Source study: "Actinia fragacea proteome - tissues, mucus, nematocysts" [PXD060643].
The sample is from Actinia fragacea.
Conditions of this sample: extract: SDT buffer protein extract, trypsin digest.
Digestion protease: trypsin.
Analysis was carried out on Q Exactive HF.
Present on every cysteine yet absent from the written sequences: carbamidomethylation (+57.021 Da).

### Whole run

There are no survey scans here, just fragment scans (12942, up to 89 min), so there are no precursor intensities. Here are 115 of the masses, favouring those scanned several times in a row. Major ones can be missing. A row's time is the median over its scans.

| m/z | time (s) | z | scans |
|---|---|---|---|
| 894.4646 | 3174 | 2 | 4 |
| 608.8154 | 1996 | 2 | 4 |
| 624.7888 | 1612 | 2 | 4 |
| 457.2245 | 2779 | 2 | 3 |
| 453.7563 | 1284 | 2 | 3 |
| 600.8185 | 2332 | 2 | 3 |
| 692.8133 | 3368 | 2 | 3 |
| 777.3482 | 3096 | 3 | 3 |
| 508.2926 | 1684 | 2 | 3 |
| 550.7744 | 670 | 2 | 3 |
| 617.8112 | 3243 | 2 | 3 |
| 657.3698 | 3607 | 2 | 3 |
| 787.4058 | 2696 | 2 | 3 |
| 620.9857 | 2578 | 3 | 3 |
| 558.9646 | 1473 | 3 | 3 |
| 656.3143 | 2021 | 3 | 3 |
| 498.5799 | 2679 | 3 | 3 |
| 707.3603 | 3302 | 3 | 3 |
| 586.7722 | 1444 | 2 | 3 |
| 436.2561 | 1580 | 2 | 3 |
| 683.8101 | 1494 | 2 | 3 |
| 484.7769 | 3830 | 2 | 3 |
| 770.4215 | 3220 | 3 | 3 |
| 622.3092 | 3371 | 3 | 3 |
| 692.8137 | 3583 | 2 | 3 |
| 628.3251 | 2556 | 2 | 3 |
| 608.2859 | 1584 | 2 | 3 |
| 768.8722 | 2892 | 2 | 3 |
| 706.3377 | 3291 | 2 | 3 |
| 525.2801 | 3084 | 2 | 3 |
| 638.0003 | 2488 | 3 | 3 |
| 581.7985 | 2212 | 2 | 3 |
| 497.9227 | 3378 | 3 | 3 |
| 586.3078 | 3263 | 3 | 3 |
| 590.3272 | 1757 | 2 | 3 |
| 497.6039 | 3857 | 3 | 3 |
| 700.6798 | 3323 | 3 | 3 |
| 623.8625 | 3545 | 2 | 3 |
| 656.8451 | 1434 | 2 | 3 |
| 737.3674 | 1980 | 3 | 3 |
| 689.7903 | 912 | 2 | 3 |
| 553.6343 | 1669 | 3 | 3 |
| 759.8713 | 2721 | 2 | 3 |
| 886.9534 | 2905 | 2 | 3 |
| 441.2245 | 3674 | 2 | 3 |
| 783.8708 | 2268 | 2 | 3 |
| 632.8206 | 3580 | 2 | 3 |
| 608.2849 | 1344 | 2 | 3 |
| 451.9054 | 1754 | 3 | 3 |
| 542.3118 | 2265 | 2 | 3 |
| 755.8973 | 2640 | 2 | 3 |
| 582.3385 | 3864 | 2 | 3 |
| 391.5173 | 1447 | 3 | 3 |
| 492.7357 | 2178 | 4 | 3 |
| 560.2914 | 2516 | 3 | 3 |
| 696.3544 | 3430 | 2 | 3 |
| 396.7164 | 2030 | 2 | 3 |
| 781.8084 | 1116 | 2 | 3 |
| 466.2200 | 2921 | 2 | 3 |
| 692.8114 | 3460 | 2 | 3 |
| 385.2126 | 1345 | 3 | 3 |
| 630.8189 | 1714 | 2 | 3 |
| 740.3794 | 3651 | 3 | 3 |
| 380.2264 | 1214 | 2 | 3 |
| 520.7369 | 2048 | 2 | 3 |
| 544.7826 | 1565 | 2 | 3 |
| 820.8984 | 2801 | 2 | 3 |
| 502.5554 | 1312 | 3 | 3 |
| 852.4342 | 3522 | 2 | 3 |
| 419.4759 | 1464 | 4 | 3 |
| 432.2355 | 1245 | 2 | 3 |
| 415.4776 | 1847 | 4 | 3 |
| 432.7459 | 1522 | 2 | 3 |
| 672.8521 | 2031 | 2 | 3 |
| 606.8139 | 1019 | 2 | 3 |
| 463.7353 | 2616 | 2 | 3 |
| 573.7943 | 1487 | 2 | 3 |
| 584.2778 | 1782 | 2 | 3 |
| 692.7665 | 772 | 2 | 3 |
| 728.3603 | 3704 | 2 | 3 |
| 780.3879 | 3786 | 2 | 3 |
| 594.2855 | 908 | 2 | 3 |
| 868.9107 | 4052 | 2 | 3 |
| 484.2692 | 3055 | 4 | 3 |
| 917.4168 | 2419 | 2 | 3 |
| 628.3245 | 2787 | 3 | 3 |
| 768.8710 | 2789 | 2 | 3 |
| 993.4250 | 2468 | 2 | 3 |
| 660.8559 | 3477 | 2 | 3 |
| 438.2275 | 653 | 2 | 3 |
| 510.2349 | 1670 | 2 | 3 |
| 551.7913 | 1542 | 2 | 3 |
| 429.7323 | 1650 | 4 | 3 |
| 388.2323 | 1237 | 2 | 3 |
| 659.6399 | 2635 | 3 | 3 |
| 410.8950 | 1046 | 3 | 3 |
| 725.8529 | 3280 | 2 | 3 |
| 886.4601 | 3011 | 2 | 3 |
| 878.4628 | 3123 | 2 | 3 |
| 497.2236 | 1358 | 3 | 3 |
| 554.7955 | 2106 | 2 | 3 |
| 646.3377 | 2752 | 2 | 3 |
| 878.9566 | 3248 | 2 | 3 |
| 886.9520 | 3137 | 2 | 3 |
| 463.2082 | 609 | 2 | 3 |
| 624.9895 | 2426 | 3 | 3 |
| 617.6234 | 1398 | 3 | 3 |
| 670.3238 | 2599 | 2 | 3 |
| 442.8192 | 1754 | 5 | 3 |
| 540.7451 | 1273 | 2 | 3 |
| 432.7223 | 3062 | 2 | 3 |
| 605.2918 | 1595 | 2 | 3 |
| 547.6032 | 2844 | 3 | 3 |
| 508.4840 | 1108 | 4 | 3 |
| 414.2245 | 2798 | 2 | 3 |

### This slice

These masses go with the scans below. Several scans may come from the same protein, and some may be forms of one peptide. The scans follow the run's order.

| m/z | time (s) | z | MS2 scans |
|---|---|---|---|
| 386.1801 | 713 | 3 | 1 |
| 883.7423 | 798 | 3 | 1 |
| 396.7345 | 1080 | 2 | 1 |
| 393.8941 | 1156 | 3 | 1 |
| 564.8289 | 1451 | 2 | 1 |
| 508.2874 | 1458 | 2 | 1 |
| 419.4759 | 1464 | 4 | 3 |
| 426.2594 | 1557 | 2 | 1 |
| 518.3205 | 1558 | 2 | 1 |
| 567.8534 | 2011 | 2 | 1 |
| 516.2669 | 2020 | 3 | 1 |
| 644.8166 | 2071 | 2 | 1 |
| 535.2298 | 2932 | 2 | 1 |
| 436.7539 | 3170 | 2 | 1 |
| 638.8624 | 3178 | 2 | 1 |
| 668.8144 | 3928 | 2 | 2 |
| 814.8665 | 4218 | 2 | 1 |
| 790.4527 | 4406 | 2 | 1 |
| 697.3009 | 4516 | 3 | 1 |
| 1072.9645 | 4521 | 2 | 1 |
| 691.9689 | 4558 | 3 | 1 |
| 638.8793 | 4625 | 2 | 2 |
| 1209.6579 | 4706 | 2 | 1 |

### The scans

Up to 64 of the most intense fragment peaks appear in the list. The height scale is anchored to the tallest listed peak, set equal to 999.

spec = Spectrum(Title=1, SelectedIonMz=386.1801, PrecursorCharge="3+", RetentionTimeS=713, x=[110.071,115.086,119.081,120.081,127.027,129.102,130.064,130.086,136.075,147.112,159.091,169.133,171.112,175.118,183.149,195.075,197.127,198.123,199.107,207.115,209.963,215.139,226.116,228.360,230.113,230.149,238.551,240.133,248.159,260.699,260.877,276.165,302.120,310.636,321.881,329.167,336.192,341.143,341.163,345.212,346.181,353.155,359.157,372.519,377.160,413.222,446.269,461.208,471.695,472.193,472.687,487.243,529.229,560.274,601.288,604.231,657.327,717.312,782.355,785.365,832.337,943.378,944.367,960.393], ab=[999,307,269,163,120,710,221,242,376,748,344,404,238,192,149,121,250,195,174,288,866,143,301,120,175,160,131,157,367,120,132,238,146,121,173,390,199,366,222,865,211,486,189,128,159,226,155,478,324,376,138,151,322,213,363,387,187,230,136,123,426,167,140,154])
Leading candidate: VPQDLCCHK
Probability: 99%
Ion assignments: 147.112 y1, 604.231 y4, 717.312 y5, 359.157 y5^2+, 832.337 y6, 960.393 y7, 529.229 y8^2+, 353.155 y8^3+, 197.127 b2, 129.102 y1-H2O, 130.086 y1-NH3, 943.378 y7-NH3, 471.695 y7-H2O^2+, 472.193 y7-NH3^2+, 169.133 a2, 341.143 int(PQD), 110.071 imm H

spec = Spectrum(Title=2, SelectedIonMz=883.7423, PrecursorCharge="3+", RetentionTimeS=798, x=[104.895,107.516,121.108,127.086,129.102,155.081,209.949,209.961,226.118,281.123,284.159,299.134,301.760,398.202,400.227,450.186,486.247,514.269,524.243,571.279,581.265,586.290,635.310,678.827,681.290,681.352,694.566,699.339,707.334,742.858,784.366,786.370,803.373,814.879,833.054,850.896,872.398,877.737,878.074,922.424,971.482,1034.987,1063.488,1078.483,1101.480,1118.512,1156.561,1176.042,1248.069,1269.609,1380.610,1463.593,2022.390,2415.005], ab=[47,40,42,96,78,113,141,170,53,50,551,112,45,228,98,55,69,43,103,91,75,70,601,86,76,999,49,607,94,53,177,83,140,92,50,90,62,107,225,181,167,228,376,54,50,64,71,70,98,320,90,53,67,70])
Leading candidate: no peptide assigned

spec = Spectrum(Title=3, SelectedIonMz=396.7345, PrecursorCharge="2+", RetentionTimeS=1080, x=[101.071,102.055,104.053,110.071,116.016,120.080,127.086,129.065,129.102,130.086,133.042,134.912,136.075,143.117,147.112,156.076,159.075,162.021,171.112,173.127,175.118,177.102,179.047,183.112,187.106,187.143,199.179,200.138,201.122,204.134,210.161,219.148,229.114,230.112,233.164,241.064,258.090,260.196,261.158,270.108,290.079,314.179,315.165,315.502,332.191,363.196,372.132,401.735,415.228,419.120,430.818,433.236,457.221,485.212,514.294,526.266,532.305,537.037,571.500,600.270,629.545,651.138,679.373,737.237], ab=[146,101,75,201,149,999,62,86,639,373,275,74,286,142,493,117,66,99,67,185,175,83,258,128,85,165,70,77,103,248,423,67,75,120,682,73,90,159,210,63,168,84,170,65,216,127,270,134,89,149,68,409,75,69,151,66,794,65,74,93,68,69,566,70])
Leading candidate: IFVTQGK
Probability: 95%
Ion assignments: 147.112 y1, 204.134 y2, 332.191 y3, 433.236 y4, 532.305 y5, 679.373 y6, 261.158 b2, 129.102 y1-H2O, 130.086 y1-NH3, 187.106 y2-NH3, 314.179 y3-H2O, 315.165 y3-NH3, 415.228 y4-H2O, 514.294 y5-H2O, 233.164 a2, 173.127 int(VT-CO), 183.112 int(VT-H2O), 201.122 int(VT), 230.112 int(TQ), 101.071 imm Q, 120.080 imm F

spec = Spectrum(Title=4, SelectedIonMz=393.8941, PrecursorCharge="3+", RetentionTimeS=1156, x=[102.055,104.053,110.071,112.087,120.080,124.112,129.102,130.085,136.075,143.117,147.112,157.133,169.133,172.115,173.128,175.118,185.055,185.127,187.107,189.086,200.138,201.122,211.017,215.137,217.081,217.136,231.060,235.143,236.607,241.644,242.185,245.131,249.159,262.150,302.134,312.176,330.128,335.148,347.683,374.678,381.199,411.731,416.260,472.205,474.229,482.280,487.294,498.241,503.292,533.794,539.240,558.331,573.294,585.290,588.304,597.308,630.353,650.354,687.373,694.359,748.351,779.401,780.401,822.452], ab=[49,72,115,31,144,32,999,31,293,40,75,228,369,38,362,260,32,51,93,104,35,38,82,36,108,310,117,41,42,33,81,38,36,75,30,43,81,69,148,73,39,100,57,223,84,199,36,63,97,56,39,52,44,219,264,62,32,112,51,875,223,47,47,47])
Leading candidate: LMIKPDAVHR
Probability: 99%
Ion assignments: 175.118 y1, 312.176 y2, 482.280 y4, 241.644 y4^2+, 597.308 y5, 694.359 y6, 347.683 y6^2+, 822.452 y7, 411.731 y7^2+, 533.794 y9^2+, 245.131 b2, 235.143 b4-NH3^2+, 217.136 a2, 104.053 imm M, 110.071 imm H, 112.087 imm R-NH3

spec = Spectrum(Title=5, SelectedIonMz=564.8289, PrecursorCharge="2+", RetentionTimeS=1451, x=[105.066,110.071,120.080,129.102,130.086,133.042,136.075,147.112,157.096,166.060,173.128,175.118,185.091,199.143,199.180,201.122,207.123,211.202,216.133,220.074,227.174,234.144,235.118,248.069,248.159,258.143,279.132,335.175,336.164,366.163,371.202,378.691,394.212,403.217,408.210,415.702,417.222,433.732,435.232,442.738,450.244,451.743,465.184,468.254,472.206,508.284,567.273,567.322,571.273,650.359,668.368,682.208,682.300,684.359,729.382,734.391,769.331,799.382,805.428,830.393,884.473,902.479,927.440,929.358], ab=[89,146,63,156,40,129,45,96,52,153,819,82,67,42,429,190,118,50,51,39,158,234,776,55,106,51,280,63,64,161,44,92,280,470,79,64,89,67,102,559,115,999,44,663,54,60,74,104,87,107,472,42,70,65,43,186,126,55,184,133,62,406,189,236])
Leading candidate: ILPHTVPHSK
Probability: 99%
Ion assignments: 147.112 y1, 234.144 y2, 371.202 y3, 468.254 y4, 567.322 y5, 668.368 y6, 805.428 y7, 403.217 y7^2+, 902.479 y8, 451.743 y8^2+, 508.284 y9^2+, 227.174 b2, 129.102 y1-H2O, 130.086 y1-NH3, 216.133 y2-H2O, 450.244 y4-H2O, 650.359 y6-H2O, 394.212 y7-H2O^2+, 884.473 y8-H2O, 442.738 y8-H2O^2+, 199.180 a2, 173.128 int(TV-CO), 201.122 int(TV), 207.123 int(PH-CO), 235.118 int(PH), 336.164 int(PHT), 435.232 int(PHTV), 110.071 imm H

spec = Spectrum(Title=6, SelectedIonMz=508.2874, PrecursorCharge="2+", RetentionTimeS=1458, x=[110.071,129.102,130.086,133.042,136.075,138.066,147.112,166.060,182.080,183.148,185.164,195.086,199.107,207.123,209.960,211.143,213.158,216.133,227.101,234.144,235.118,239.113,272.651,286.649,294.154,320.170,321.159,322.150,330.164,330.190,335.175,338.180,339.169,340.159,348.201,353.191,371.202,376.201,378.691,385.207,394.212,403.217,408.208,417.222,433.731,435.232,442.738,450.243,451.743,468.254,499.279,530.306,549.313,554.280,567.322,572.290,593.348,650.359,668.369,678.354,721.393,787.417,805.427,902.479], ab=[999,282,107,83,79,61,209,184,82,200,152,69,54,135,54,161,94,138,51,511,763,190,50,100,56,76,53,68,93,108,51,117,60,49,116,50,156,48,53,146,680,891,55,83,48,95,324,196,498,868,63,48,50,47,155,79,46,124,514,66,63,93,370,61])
Against scan 5, the neutral mass is about 113.08 Da lighter. Recurring here: scan 5's y3, y4, y5, y6, y7, y7^2+, y8 and y8^2+.
Leading candidate: LPHTVPHSK
Probability: 99%
Ion assignments: 147.112 y1, 234.144 y2, 371.202 y3, 468.254 y4, 567.322 y5, 668.369 y6, 805.427 y7, 403.217 y7^2+, 902.479 y8, 451.743 y8^2+, 211.143 b2, 348.201 b3, 435.232 b8^2+, 129.102 y1-H2O, 130.086 y1-NH3, 216.133 y2-H2O, 353.191 y3-H2O, 450.243 y4-H2O, 549.313 y5-H2O, 650.359 y6-H2O, 787.417 y7-H2O, 394.212 y7-H2O^2+, 442.738 y8-H2O^2+, 330.190 b3-H2O, 530.306 b5-H2O, 183.148 a2, 499.279 parent-H2O^2+, 207.123 int(PH-CO), 235.118 int(PH), 239.113 int(HT), 320.170 int(HTV-H2O), 322.150 int(PHS), 338.180 int(HTV), 110.071 imm H

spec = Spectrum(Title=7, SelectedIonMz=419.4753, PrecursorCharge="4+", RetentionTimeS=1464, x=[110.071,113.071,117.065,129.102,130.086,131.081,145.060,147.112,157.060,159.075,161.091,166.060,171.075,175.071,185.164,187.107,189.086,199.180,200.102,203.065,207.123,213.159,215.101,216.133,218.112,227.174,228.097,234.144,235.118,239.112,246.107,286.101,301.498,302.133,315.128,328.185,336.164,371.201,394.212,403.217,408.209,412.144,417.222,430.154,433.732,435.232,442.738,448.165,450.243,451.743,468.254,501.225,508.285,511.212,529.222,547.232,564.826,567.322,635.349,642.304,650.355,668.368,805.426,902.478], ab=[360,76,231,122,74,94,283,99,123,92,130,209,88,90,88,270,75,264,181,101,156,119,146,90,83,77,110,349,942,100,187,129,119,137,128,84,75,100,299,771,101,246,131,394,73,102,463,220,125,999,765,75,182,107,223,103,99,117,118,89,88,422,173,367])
Relative to scan 5, the neutral mass is about 546.23 Da heavier. Recurring here: that scan's y4, y5, y6, y7, y7^2+, y8, y8^2+ and y9^2+.
Leading candidate: SGTSDVILPHTVPHSK
Probability: 99%
Ion assignments: 147.112 y1, 234.144 y2, 371.201 y3, 468.254 y4, 567.322 y5, 668.368 y6, 805.426 y7, 403.217 y7^2+, 902.478 y8, 451.743 y8^2+, 301.498 y8^3+, 508.285 y9^2+, 564.826 y10^2+, 145.060 b2, 246.107 b3, 448.165 b5, 547.232 b6, 129.102 y1-H2O, 130.086 y1-NH3, 216.133 y2-H2O, 450.243 y4-H2O, 650.355 y6-H2O, 394.212 y7-H2O^2+, 442.738 y8-H2O^2+, 228.097 b3-H2O, 315.128 b4-H2O, 430.154 b5-H2O, 529.222 b6-H2O, 642.304 b7-H2O, 117.065 a2, 218.112 a3, 131.081 int(GT-CO), 159.075 int(GT), 161.091 int(TS-CO), 171.075 int(TS-H2O), 175.071 int(SD-CO), 185.164 int(VI-CO), 187.107 int(DV-CO), 189.086 int(TS), 199.180 int(IL-CO), 203.065 int(SD), 207.123 int(PH-CO), 213.159 int(VI), 215.101 int(DV), 227.174 int(IL), 235.118 int(PH), 239.112 int(HT), 302.133 int(SDV), 328.185 int(DVI), 336.164 int(PHT), 435.232 int(PHTV), 110.071 imm H

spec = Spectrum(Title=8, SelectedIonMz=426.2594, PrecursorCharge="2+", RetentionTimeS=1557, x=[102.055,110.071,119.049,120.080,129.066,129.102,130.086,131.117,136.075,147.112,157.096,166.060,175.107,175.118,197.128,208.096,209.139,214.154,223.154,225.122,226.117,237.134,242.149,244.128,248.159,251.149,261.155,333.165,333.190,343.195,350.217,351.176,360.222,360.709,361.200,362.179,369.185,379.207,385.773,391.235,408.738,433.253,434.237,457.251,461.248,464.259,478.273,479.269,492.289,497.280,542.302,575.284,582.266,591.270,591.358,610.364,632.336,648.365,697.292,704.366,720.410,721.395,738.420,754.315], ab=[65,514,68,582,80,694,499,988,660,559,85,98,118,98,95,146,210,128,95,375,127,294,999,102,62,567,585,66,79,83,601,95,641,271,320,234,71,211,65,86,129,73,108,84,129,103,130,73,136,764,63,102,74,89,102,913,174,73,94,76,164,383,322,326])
Leading candidate: LQIHVNK
Probability: 99%
Ion assignments: 147.112 y1, 261.155 y2, 360.222 y3, 497.280 y4, 610.364 y5, 738.420 y6, 242.149 b2, 492.289 b4, 591.358 b5, 129.102 y1-H2O, 130.086 y1-NH3, 244.128 y2-NH3, 343.195 y3-NH3, 479.269 y4-H2O, 721.395 y6-NH3, 361.200 y6-NH3^2+, 225.122 b2-NH3, 214.154 a2, 209.139 int(HV-CO), 223.154 int(IH-CO), 237.134 int(HV), 251.149 int(IH), 350.217 int(IHV), 351.176 int(HVN), 379.207 int(QIH), 464.259 int(IHVN), 478.273 int(QIHV), 110.071 imm H

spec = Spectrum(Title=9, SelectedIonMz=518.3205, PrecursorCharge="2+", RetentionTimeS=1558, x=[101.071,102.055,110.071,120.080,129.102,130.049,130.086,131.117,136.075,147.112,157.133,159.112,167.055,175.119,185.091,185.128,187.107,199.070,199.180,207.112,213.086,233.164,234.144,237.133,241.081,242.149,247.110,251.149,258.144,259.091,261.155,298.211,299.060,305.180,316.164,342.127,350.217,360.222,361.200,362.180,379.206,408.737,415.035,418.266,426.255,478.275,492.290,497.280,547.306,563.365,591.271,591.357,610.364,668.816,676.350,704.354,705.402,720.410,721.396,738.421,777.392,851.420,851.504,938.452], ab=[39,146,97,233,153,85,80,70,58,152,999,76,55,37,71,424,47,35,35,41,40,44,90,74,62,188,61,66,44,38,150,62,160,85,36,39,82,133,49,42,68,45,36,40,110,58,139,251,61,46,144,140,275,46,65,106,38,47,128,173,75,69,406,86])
Against scan 8, the neutral mass is about 184.12 Da heavier. Recurring here: scan 8's y1, y2, y3, y4, y5 and y6.
Leading candidate: AILQIHVNK
Probability: 99%
Ion assignments: 147.112 y1, 261.155 y2, 360.222 y3, 497.280 y4, 610.364 y5, 738.421 y6, 851.504 y7, 426.255 y7^2+, 185.128 b2, 298.211 b3, 129.102 y1-H2O, 130.086 y1-NH3, 721.396 y6-NH3, 361.200 y6-NH3^2+, 157.133 a2, 237.133 int(HV), 242.149 int(LQ), 251.149 int(IH), 350.217 int(IHV), 379.206 int(QIH), 478.275 int(QIHV), 492.290 int(LQIH), 101.071 imm Q, 110.071 imm H

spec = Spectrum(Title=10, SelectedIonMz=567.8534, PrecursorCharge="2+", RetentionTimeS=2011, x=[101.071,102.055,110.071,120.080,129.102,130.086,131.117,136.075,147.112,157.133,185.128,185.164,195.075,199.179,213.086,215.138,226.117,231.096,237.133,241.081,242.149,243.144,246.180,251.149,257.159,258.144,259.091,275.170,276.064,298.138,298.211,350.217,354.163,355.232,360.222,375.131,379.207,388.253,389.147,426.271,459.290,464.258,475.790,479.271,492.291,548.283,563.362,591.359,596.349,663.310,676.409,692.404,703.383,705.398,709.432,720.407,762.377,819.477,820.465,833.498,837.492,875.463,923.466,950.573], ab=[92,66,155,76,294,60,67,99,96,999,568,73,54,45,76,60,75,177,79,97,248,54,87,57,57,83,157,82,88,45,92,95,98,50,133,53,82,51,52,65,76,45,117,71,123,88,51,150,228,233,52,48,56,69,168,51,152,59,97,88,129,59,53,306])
Relative to scan 9, the neutral mass is about 99.07 Da heavier. Recurring here: scan 9's b2 and b3. Shifted by that mass: scan 9's y1 to 246.180 (y2 here), y2 to 360.222 (y3 here), y3 to 459.290 (y4 here), y4 to 596.349 (y5 here), y5 to 709.432 (y6 here).
Leading candidate: AILQIHVNKV
Probability: 99%
Ion assignments: 246.180 y2, 360.222 y3, 459.290 y4, 596.349 y5, 709.432 y6, 837.492 y7, 950.573 y8, 475.790 y8^2+, 185.128 b2, 298.211 b3, 426.271 b4, 676.409 b6, 692.404 y6-NH3, 820.465 y7-NH3, 157.133 a2, 237.133 int(HV), 242.149 int(LQ), 243.144 int(NK), 251.149 int(IH), 350.217 int(IHV), 355.232 int(ILQ), 379.207 int(QIH), 464.258 int(IHVN), 479.271 int(HVNK), 492.291 int(LQIH), 101.071 imm Q, 110.071 imm H

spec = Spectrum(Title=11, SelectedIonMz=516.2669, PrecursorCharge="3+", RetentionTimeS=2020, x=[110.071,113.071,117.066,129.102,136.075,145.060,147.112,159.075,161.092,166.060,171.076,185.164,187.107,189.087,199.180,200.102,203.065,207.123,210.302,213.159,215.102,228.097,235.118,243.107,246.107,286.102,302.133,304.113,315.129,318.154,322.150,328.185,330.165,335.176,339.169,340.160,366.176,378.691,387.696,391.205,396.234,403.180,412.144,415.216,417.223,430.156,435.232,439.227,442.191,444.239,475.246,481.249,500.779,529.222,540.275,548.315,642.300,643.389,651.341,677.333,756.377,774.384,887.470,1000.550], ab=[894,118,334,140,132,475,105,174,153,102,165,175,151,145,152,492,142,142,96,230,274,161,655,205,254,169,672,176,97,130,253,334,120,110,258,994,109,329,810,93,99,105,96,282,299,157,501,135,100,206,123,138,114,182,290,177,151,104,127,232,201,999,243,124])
Compared with scan 7, the neutral mass is about 128.09 Da lighter. Shared peaks include that scan's b2 and b3. Moved by the same mass: scan 7's y3 to 243.107 (y2 here), y4 to 340.160 (y3 here), y5 to 439.227 (y4 here), y6 to 540.275 (y5 here), y7 to 677.333 (y6 here).
Leading candidate: SGTSDVILPHTVPHS
Probability: 99%
Ion assignments: 243.107 y2, 340.160 y3, 439.227 y4, 540.275 y5, 677.333 y6, 339.169 y6^2+, 774.384 y7, 387.696 y7^2+, 887.470 y8, 444.239 y8^2+, 1000.550 y9, 500.779 y9^2+, 651.341 y12^2+, 145.060 b2, 246.107 b3, 322.150 y3-H2O, 330.165 y6-H2O^2+, 756.377 y7-H2O, 378.691 y7-H2O^2+, 435.232 y8-H2O^2+, 228.097 b3-H2O, 315.129 b4-H2O, 430.156 b5-H2O, 529.222 b6-H2O, 642.300 b7-H2O, 117.066 a2, 159.075 int(GT), 161.092 int(TS-CO), 171.076 int(TS-H2O), 185.164 int(VI-CO), 187.107 int(DV-CO), 189.087 int(TS), 203.065 int(SD), 207.123 int(PH-CO), 213.159 int(VI), 215.102 int(DV), 235.118 int(PH), 286.102 int(TSD-H2O), 302.133 int(SDV), 304.113 int(TSD), 328.185 int(DVI), 403.180 int(TSDV), 415.216 int(SDVI), 110.071 imm H

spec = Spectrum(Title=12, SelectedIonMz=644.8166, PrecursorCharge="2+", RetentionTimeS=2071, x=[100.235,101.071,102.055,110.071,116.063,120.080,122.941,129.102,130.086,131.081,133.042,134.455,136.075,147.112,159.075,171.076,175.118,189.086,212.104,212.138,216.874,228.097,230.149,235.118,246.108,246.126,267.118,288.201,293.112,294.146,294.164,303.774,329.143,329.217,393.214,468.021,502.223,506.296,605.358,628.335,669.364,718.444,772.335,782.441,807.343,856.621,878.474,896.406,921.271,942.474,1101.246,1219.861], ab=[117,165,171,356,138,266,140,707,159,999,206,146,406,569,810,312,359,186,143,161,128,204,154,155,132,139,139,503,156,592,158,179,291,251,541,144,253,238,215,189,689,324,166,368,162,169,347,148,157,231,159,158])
Leading candidate: SASTCIYLVM(+15.99)K
Probability: 99%
Ion assignments: 147.112 y1, 294.146 y2, 393.214 y3, 506.296 y4, 669.364 y5, 782.441 y6, 942.474 y7, 159.075 b2, 246.108 b3, 896.406 b8, 129.102 y1-H2O, 130.086 y1-NH3, 230.149 y2-CH4SO, 329.217 y3-CH4SO, 605.358 y5-CH4SO, 718.444 y6-CH4SO, 878.474 y7-CH4SO, 228.097 b3-H2O, 329.143 b4-H2O, 131.081 a2, 171.076 int(ST-H2O), 189.086 int(ST), 133.042 imm C(cam), 136.075 imm Y

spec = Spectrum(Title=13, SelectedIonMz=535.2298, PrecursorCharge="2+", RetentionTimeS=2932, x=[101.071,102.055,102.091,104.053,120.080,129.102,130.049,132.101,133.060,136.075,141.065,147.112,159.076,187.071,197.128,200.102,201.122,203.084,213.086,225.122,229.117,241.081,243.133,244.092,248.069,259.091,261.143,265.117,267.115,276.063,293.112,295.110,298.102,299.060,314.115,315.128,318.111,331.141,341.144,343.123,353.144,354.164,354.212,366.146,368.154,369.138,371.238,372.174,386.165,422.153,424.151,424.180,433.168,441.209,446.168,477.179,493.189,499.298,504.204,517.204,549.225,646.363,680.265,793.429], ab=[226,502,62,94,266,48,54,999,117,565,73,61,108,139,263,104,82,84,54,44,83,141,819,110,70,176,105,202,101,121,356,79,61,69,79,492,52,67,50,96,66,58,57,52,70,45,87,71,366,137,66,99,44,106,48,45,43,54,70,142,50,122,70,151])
Leading candidate: ADQAMYEEL
Probability: 99%
Ion assignments: 132.101 y1, 261.143 y2, 187.071 b2, 315.128 b3, 386.165 b4, 517.204 b5, 680.265 b6, 243.133 y2-H2O, 372.174 y3-H2O, 298.102 b3-NH3, 368.154 b4-H2O, 369.138 b4-NH3, 159.076 a2, 200.102 int(QA), 203.084 int(AM), 241.081 int(EE-H2O), 244.092 int(DQ), 259.091 int(EE), 265.117 int(YE-CO), 267.115 int(MY-CO), 293.112 int(YE), 295.110 int(MY), 331.141 int(QAM), 366.146 int(AMY), 422.153 int(YEE), 424.151 int(MYE), 446.168 int(DQAM), 101.071 imm Q, 102.055 imm E, 104.053 imm M, 136.075 imm Y

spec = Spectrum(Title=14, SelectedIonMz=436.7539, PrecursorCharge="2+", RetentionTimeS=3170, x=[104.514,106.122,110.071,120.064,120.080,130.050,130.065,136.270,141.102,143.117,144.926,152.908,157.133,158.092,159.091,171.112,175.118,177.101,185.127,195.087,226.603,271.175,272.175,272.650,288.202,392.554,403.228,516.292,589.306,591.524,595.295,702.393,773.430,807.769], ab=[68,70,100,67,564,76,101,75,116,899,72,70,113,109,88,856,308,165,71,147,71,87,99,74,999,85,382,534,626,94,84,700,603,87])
Leading candidate: VALWDLR
Probability: 99%
Ion assignments: 175.118 y1, 288.202 y2, 403.228 y3, 589.306 y4, 702.393 y5, 773.430 y6, 171.112 b2, 158.092 y1-NH3, 271.175 y2-NH3, 143.117 a2, 157.133 int(AL-CO), 185.127 int(AL), 159.091 imm W

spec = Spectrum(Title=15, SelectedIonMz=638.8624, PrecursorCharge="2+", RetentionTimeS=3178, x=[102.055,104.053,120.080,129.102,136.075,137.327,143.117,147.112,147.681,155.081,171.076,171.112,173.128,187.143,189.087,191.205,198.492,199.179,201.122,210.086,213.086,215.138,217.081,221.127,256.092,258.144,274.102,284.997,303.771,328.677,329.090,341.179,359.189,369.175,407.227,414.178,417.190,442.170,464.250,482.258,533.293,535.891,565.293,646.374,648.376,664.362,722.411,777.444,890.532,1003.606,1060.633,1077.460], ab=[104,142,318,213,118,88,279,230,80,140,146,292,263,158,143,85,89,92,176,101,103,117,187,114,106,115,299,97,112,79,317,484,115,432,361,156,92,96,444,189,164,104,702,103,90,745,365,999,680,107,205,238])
Leading candidate: ESGLLLVTGPYK
Probability: 99%
Ion assignments: 147.112 y1, 407.227 y3, 464.250 y4, 565.293 y5, 664.362 y6, 777.444 y7, 890.532 y8, 1003.606 y9, 1060.633 y10, 217.081 b2, 274.102 b3, 129.102 y1-H2O, 256.092 b3-H2O, 369.175 b4-H2O, 482.258 b5-H2O, 102.055 a1, 189.087 a2, 143.117 int(GL-CO), 155.081 int(GP), 171.112 int(GL), 173.128 int(VT-CO), 201.122 int(VT), 258.144 int(SGL), 136.075 imm Y

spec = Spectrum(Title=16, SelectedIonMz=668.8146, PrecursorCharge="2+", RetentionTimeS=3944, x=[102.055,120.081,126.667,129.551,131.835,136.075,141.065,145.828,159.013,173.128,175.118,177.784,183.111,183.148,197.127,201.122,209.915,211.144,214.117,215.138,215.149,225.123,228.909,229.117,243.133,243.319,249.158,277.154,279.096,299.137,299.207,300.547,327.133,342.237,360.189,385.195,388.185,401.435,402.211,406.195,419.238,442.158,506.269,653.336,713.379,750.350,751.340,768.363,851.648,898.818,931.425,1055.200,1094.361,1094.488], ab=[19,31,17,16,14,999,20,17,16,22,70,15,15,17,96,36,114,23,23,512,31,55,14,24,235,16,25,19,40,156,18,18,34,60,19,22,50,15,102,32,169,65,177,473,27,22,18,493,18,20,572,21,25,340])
Leading candidate: ELYYDFSPFR
Probability: 99%
Ion assignments: 175.118 y1, 419.238 y3, 506.269 y4, 653.336 y5, 768.363 y6, 931.425 y7, 1094.488 y8, 243.133 b2, 406.195 b3, 402.211 y3-NH3, 750.350 y6-H2O, 751.340 y6-NH3, 225.123 b2-H2O, 388.185 b3-H2O, 102.055 a1, 215.138 a2, 249.158 int(LY-CO), 277.154 int(LY), 279.096 int(YD), 299.137 int(YY-CO), 327.133 int(YY), 442.158 int(YYD), 120.081 imm F, 136.075 imm Y

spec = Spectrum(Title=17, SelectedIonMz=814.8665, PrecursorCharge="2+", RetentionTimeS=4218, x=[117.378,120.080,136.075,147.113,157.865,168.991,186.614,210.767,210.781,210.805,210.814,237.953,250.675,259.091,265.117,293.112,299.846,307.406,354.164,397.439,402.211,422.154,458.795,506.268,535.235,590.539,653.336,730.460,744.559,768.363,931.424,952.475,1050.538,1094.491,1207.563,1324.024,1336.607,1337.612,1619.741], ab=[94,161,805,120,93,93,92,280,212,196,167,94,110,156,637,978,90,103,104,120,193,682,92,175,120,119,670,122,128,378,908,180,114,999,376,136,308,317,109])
Against scan 16, the neutral mass is about 292.10 Da heavier. Recurring here: scan 16's y4, y5, y6, y7 and y8. Shifted by that mass: scan 16's b2 to 535.235 (b4 here).
Leading candidate: YEELYYDFSPFR
Probability: 99%
Ion assignments: 506.268 y4, 653.336 y5, 768.363 y6, 931.424 y7, 1094.491 y8, 1207.563 y9, 1336.607 y10, 293.112 b2, 422.154 b3, 535.235 b4, 402.211 y3-NH3, 265.117 a2, 259.091 int(EE), 120.080 imm F, 136.075 imm Y, 1337.612 y10 isotope

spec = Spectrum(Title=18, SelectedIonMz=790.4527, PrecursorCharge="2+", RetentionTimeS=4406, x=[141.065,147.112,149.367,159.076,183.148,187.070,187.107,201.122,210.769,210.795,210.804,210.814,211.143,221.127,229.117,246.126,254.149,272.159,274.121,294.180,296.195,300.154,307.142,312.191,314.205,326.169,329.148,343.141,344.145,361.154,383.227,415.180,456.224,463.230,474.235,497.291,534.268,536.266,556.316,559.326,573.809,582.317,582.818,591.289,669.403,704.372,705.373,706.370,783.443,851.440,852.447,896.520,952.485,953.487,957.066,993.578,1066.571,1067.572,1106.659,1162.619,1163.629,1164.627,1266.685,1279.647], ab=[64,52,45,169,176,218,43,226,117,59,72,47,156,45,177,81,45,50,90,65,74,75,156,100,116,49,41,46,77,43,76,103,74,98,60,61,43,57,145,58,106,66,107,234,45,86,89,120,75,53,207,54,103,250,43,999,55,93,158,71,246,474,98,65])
Leading candidate: SLICLPLNLPGVQR
Probability: 99%
Ion assignments: 556.316 y5, 669.403 y6, 783.443 y7, 896.520 y8, 993.578 y9, 497.291 y9^2+, 1106.659 y10, 1266.685 y11, 201.122 b2, 314.205 b3, 474.235 b4, 296.195 b3-H2O, 456.224 b4-H2O, 254.149 int(PGV)

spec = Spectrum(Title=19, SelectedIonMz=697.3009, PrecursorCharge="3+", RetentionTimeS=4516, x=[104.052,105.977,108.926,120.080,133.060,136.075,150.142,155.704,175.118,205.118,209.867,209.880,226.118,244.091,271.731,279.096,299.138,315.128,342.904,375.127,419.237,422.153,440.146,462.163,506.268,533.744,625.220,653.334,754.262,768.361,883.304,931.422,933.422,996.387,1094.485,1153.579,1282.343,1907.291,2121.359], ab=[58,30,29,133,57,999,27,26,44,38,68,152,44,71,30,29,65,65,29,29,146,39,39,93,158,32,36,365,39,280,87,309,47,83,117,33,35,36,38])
Relative to scan 17, the neutral mass is about 461.16 Da heavier. Shared peaks include scan 17's y4, y5, y6, y7 and y8. Moved by the same mass: scan 17's b2 to 754.262 (b6 here), b3 to 883.304 (b7 here), b4 to 996.387 (b8 here).
Leading candidate: DQAM(+15.99)YEELYYDFSPFR
Probability: 99%
Ion assignments: 175.118 y1, 419.237 y3, 506.268 y4, 653.334 y5, 768.361 y6, 931.422 y7, 1094.485 y8, 244.091 b2, 315.128 b3, 462.163 b4, 625.220 b5, 754.262 b6, 883.304 b7, 996.387 b8, 279.096 int(YD), 422.153 int(YEE), 440.146 int(M(+15.99)YE), 104.052 imm M, 120.080 imm F, 136.075 imm Y

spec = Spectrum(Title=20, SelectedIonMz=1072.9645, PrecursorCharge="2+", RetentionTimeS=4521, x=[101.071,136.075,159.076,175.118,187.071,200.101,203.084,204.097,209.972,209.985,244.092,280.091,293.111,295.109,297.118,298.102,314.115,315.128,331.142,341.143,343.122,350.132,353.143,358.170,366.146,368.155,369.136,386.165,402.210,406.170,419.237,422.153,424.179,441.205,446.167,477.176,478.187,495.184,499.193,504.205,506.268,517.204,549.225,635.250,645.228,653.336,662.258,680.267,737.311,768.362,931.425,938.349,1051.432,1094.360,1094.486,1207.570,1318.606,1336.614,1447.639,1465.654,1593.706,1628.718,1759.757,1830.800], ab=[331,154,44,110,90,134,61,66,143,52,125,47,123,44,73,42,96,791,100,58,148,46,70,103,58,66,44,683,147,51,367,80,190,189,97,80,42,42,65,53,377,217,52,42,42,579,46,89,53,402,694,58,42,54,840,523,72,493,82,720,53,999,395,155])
Compared with scan 17, the neutral mass is about 516.20 Da heavier. Recurring here: scan 17's y4, y5, y6, y7, y8, y9 and y10. Moved by the same mass: that scan's b3 to 938.349 (b8 here), b4 to 1051.432 (b9 here).
Leading candidate: ADQAMYEELYYDFSPFR
Probability: 99%
Ion assignments: 175.118 y1, 419.237 y3, 506.268 y4, 653.336 y5, 768.362 y6, 931.425 y7, 1094.486 y8, 1207.570 y9, 1336.614 y10, 1465.654 y11, 1628.718 y12, 1759.757 y13, 1830.800 y14, 187.071 b2, 315.128 b3, 386.165 b4, 517.204 b5, 680.267 b6, 938.349 b8, 1051.432 b9, 402.210 y3-NH3, 1318.606 y10-H2O, 1447.639 y11-H2O, 297.118 b3-H2O, 298.102 b3-NH3, 368.155 b4-H2O, 369.136 b4-NH3, 499.193 b5-H2O, 662.258 b6-H2O, 159.076 a2, 358.170 a4, 200.101 int(QA), 203.084 int(AM), 244.092 int(DQ), 293.111 int(YE), 295.109 int(MY), 331.142 int(QAM), 350.132 int(DFS), 366.146 int(AMY), 422.153 int(YEE), 446.167 int(DQAM), 495.184 int(AMYE), 101.071 imm Q, 136.075 imm Y

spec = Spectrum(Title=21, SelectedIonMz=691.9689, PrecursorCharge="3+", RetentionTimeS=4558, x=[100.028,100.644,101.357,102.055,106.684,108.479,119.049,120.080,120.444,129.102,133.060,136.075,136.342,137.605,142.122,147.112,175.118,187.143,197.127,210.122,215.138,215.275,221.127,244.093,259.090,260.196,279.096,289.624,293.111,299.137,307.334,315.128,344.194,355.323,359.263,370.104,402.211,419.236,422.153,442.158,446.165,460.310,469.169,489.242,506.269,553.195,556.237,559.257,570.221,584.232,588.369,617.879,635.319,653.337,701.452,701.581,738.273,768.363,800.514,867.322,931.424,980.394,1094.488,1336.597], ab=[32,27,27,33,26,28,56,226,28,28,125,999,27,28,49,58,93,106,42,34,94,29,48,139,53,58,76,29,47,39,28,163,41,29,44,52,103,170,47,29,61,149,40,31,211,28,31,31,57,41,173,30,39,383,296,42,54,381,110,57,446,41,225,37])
Against scan 19, this peptide measures about 16.00 Da lighter. The peaks in common include scan 19's b3, y1, y3, y4, y5, y6, y7 and y8. Shifted by that mass: that scan's b4 to 446.165, b6 to 738.273, b7 to 867.322, b8 to 980.394.
Leading candidate: DQAMYEELYYDFSPFR
Probability: 99%
Ion assignments: 175.118 y1, 419.236 y3, 210.122 y3^2+, 506.269 y4, 653.337 y5, 768.363 y6, 931.424 y7, 1094.488 y8, 244.093 b2, 315.128 b3, 446.165 b4, 738.273 b6, 867.322 b7, 980.394 b8, 402.211 y3-NH3, 489.242 y4-NH3, 635.319 y5-H2O, 259.090 int(EE), 279.096 int(YD), 293.111 int(YE), 422.153 int(YEE), 442.158 int(YYD), 553.195 int(MYEE), 102.055 imm E, 120.080 imm F, 136.075 imm Y

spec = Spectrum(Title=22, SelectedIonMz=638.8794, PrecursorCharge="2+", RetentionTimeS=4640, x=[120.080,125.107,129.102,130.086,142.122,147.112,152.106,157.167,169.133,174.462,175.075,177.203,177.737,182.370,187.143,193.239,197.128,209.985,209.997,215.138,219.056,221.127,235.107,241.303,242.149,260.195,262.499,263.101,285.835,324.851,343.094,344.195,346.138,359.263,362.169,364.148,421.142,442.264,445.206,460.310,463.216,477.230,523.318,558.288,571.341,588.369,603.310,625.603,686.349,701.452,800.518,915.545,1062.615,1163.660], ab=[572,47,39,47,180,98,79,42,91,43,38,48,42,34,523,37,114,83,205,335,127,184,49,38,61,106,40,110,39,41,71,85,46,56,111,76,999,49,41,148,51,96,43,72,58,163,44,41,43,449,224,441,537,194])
Leading candidate: LTFDVLQTVLK
Probability: 99%
Ion assignments: 147.112 y1, 260.195 y2, 359.263 y3, 460.310 y4, 588.369 y5, 701.452 y6, 800.518 y7, 915.545 y8, 1062.615 y9, 1163.660 y10, 215.138 b2, 477.230 b4, 129.102 y1-H2O, 130.086 y1-NH3, 571.341 y5-NH3, 197.128 b2-H2O, 344.195 b3-H2O, 558.288 b5-H2O, 187.143 a2, 235.107 int(FD-CO), 242.149 int(LQ), 263.101 int(FD), 346.138 int(TFD-H2O), 362.169 int(FDV), 364.148 int(TFD), 442.264 int(VLQT), 463.216 int(TFDV), 120.080 imm F

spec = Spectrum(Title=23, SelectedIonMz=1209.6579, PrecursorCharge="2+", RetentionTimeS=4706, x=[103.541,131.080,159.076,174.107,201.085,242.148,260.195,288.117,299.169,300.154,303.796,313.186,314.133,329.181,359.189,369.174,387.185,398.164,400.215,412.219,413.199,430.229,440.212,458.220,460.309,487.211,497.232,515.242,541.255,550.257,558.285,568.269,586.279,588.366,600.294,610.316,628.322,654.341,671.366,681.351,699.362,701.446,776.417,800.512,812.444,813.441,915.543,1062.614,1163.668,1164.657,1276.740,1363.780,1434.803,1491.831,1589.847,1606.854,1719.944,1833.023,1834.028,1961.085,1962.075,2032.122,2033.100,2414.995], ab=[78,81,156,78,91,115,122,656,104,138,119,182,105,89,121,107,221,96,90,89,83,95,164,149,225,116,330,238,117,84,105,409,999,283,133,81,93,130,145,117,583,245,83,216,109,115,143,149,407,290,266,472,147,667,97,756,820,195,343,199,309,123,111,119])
Relative to scan 22, this peptide measures about 1141.56 Da heavier. Recurring here: that scan's y2, y4, y5, y6, y7, y8, y9 and y10.
Leading candidate: SAEVAGAIIDGASLTFDVLQTVLK
Probability: 99%
Ion assignments: 260.195 y2, 460.309 y4, 588.366 y5, 701.446 y6, 800.512 y7, 915.543 y8, 1062.614 y9, 1163.668 y10, 1276.740 y11, 1363.780 y12, 1434.803 y13, 1491.831 y14, 1606.854 y15, 1719.944 y16, 1833.023 y17, 1961.085 y19, 2032.122 y20, 159.076 b2, 288.117 b3, 387.185 b4, 458.220 b5, 515.242 b6, 586.279 b7, 699.362 b8, 812.444 b9, 1589.847 y15-NH3, 369.174 b4-H2O, 440.212 b5-H2O, 497.232 b6-H2O, 568.269 b7-H2O, 681.351 b8-H2O, 131.080 a2, 359.189 a4, 430.229 a5, 558.285 a7, 671.366 a8, 201.085 int(AE), 242.148 int(LQ), 299.169 int(VAGA), 300.154 int(AEV), 313.186 int(AGAI), 329.181 int(QTV), 1834.028 y17 isotope, 1962.075 y19 isotope

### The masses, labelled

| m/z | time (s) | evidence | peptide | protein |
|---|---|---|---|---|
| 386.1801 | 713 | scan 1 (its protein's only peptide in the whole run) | VPQDLCCHK | Uncharacterized protein LOC116293623 (A0A6P8HWA9) (rests on one peptide) |
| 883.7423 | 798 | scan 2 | unknown | - |
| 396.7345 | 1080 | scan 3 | IFVTQGK | Malate dehydrogenase (A0A6P8HEL0) |
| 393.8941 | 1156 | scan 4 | LMIKPDAVHR | Nucleoside diphosphate kinase (A0A6P8IAB7) |
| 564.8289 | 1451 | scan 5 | ILPHTVPHSK | DELTA-actitoxin-Afr1c (A0A515MEN7) |
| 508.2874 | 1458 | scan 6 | LPHTVPHSK | DELTA-actitoxin-Afr1c (A0A515MEN7) |
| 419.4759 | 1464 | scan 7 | SGTSDVILPHTVPHSK | DELTA-actitoxin-Afr1c (A0A515MEN7) |
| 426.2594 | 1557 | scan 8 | LQIHVNK | DELTA-actitoxin-Afr1c (A0A515MEN7) |
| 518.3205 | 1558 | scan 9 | AILQIHVNK | DELTA-actitoxin-Afr1c (A0A515MEN7) |
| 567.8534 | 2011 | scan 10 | AILQIHVNKV | DELTA-actitoxin-Afr1c (A0A515MEN7) |
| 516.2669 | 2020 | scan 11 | SGTSDVILPHTVPHS | DELTA-actitoxin-Afr1c (A0A515MEN7) |
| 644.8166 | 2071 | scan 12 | SASTCIYLVM(+15.99)K | Uncharacterized protein LOC116298724 (A0A6P8IBY6) |
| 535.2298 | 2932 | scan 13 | ADQAMYEEL | DELTA-actitoxin-Afr1c (A0A515MEN7) |
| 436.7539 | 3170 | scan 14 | VALWDLR | Histone-binding protein RBBP7 (A0A6P8IZ31) |
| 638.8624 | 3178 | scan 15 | ESGLLLVTGPYK | Large ribosomal subunit protein eL6 (A0A6P8HF32) |
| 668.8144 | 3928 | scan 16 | ELYYDFSPFR | DELTA-actitoxin-Afr1c (A0A515MEN7) |
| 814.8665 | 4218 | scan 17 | YEELYYDFSPFR | DELTA-actitoxin-Afr1c (A0A515MEN7) |
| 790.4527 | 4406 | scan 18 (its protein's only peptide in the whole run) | SLICLPLNLPGVQR | Probable acyl-CoA dehydrogenase 6 (A0A6P8IJ55) (rests on one peptide) |
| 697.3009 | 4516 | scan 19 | DQAM(+15.99)YEELYYDFSPFR | DELTA-actitoxin-Afr1c (A0A515MEN7) |
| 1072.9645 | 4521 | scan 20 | ADQAMYEELYYDFSPFR | DELTA-actitoxin-Afr1c (A0A515MEN7) |
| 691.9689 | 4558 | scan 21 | DQAMYEELYYDFSPFR | DELTA-actitoxin-Afr1c (A0A515MEN7) |
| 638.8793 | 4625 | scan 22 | LTFDVLQTVLK | DELTA-actitoxin-Afr1c (A0A515MEN7) |
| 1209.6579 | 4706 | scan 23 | SAEVAGAIIDGASLTFDVLQTVLK | DELTA-actitoxin-Afr1c (A0A515MEN7) |

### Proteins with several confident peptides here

- Scans 5, 6, 7, 8, 9, 10, 11, 13, 16, 17, 19, 20, 21, 22 and 23: 14 peptides of DELTA-actitoxin-Afr1c (A0A515MEN7, Actinia fragacea). These scans cover residues 1-24, 54-69, 128-144 and 170-179 of its 179 residues.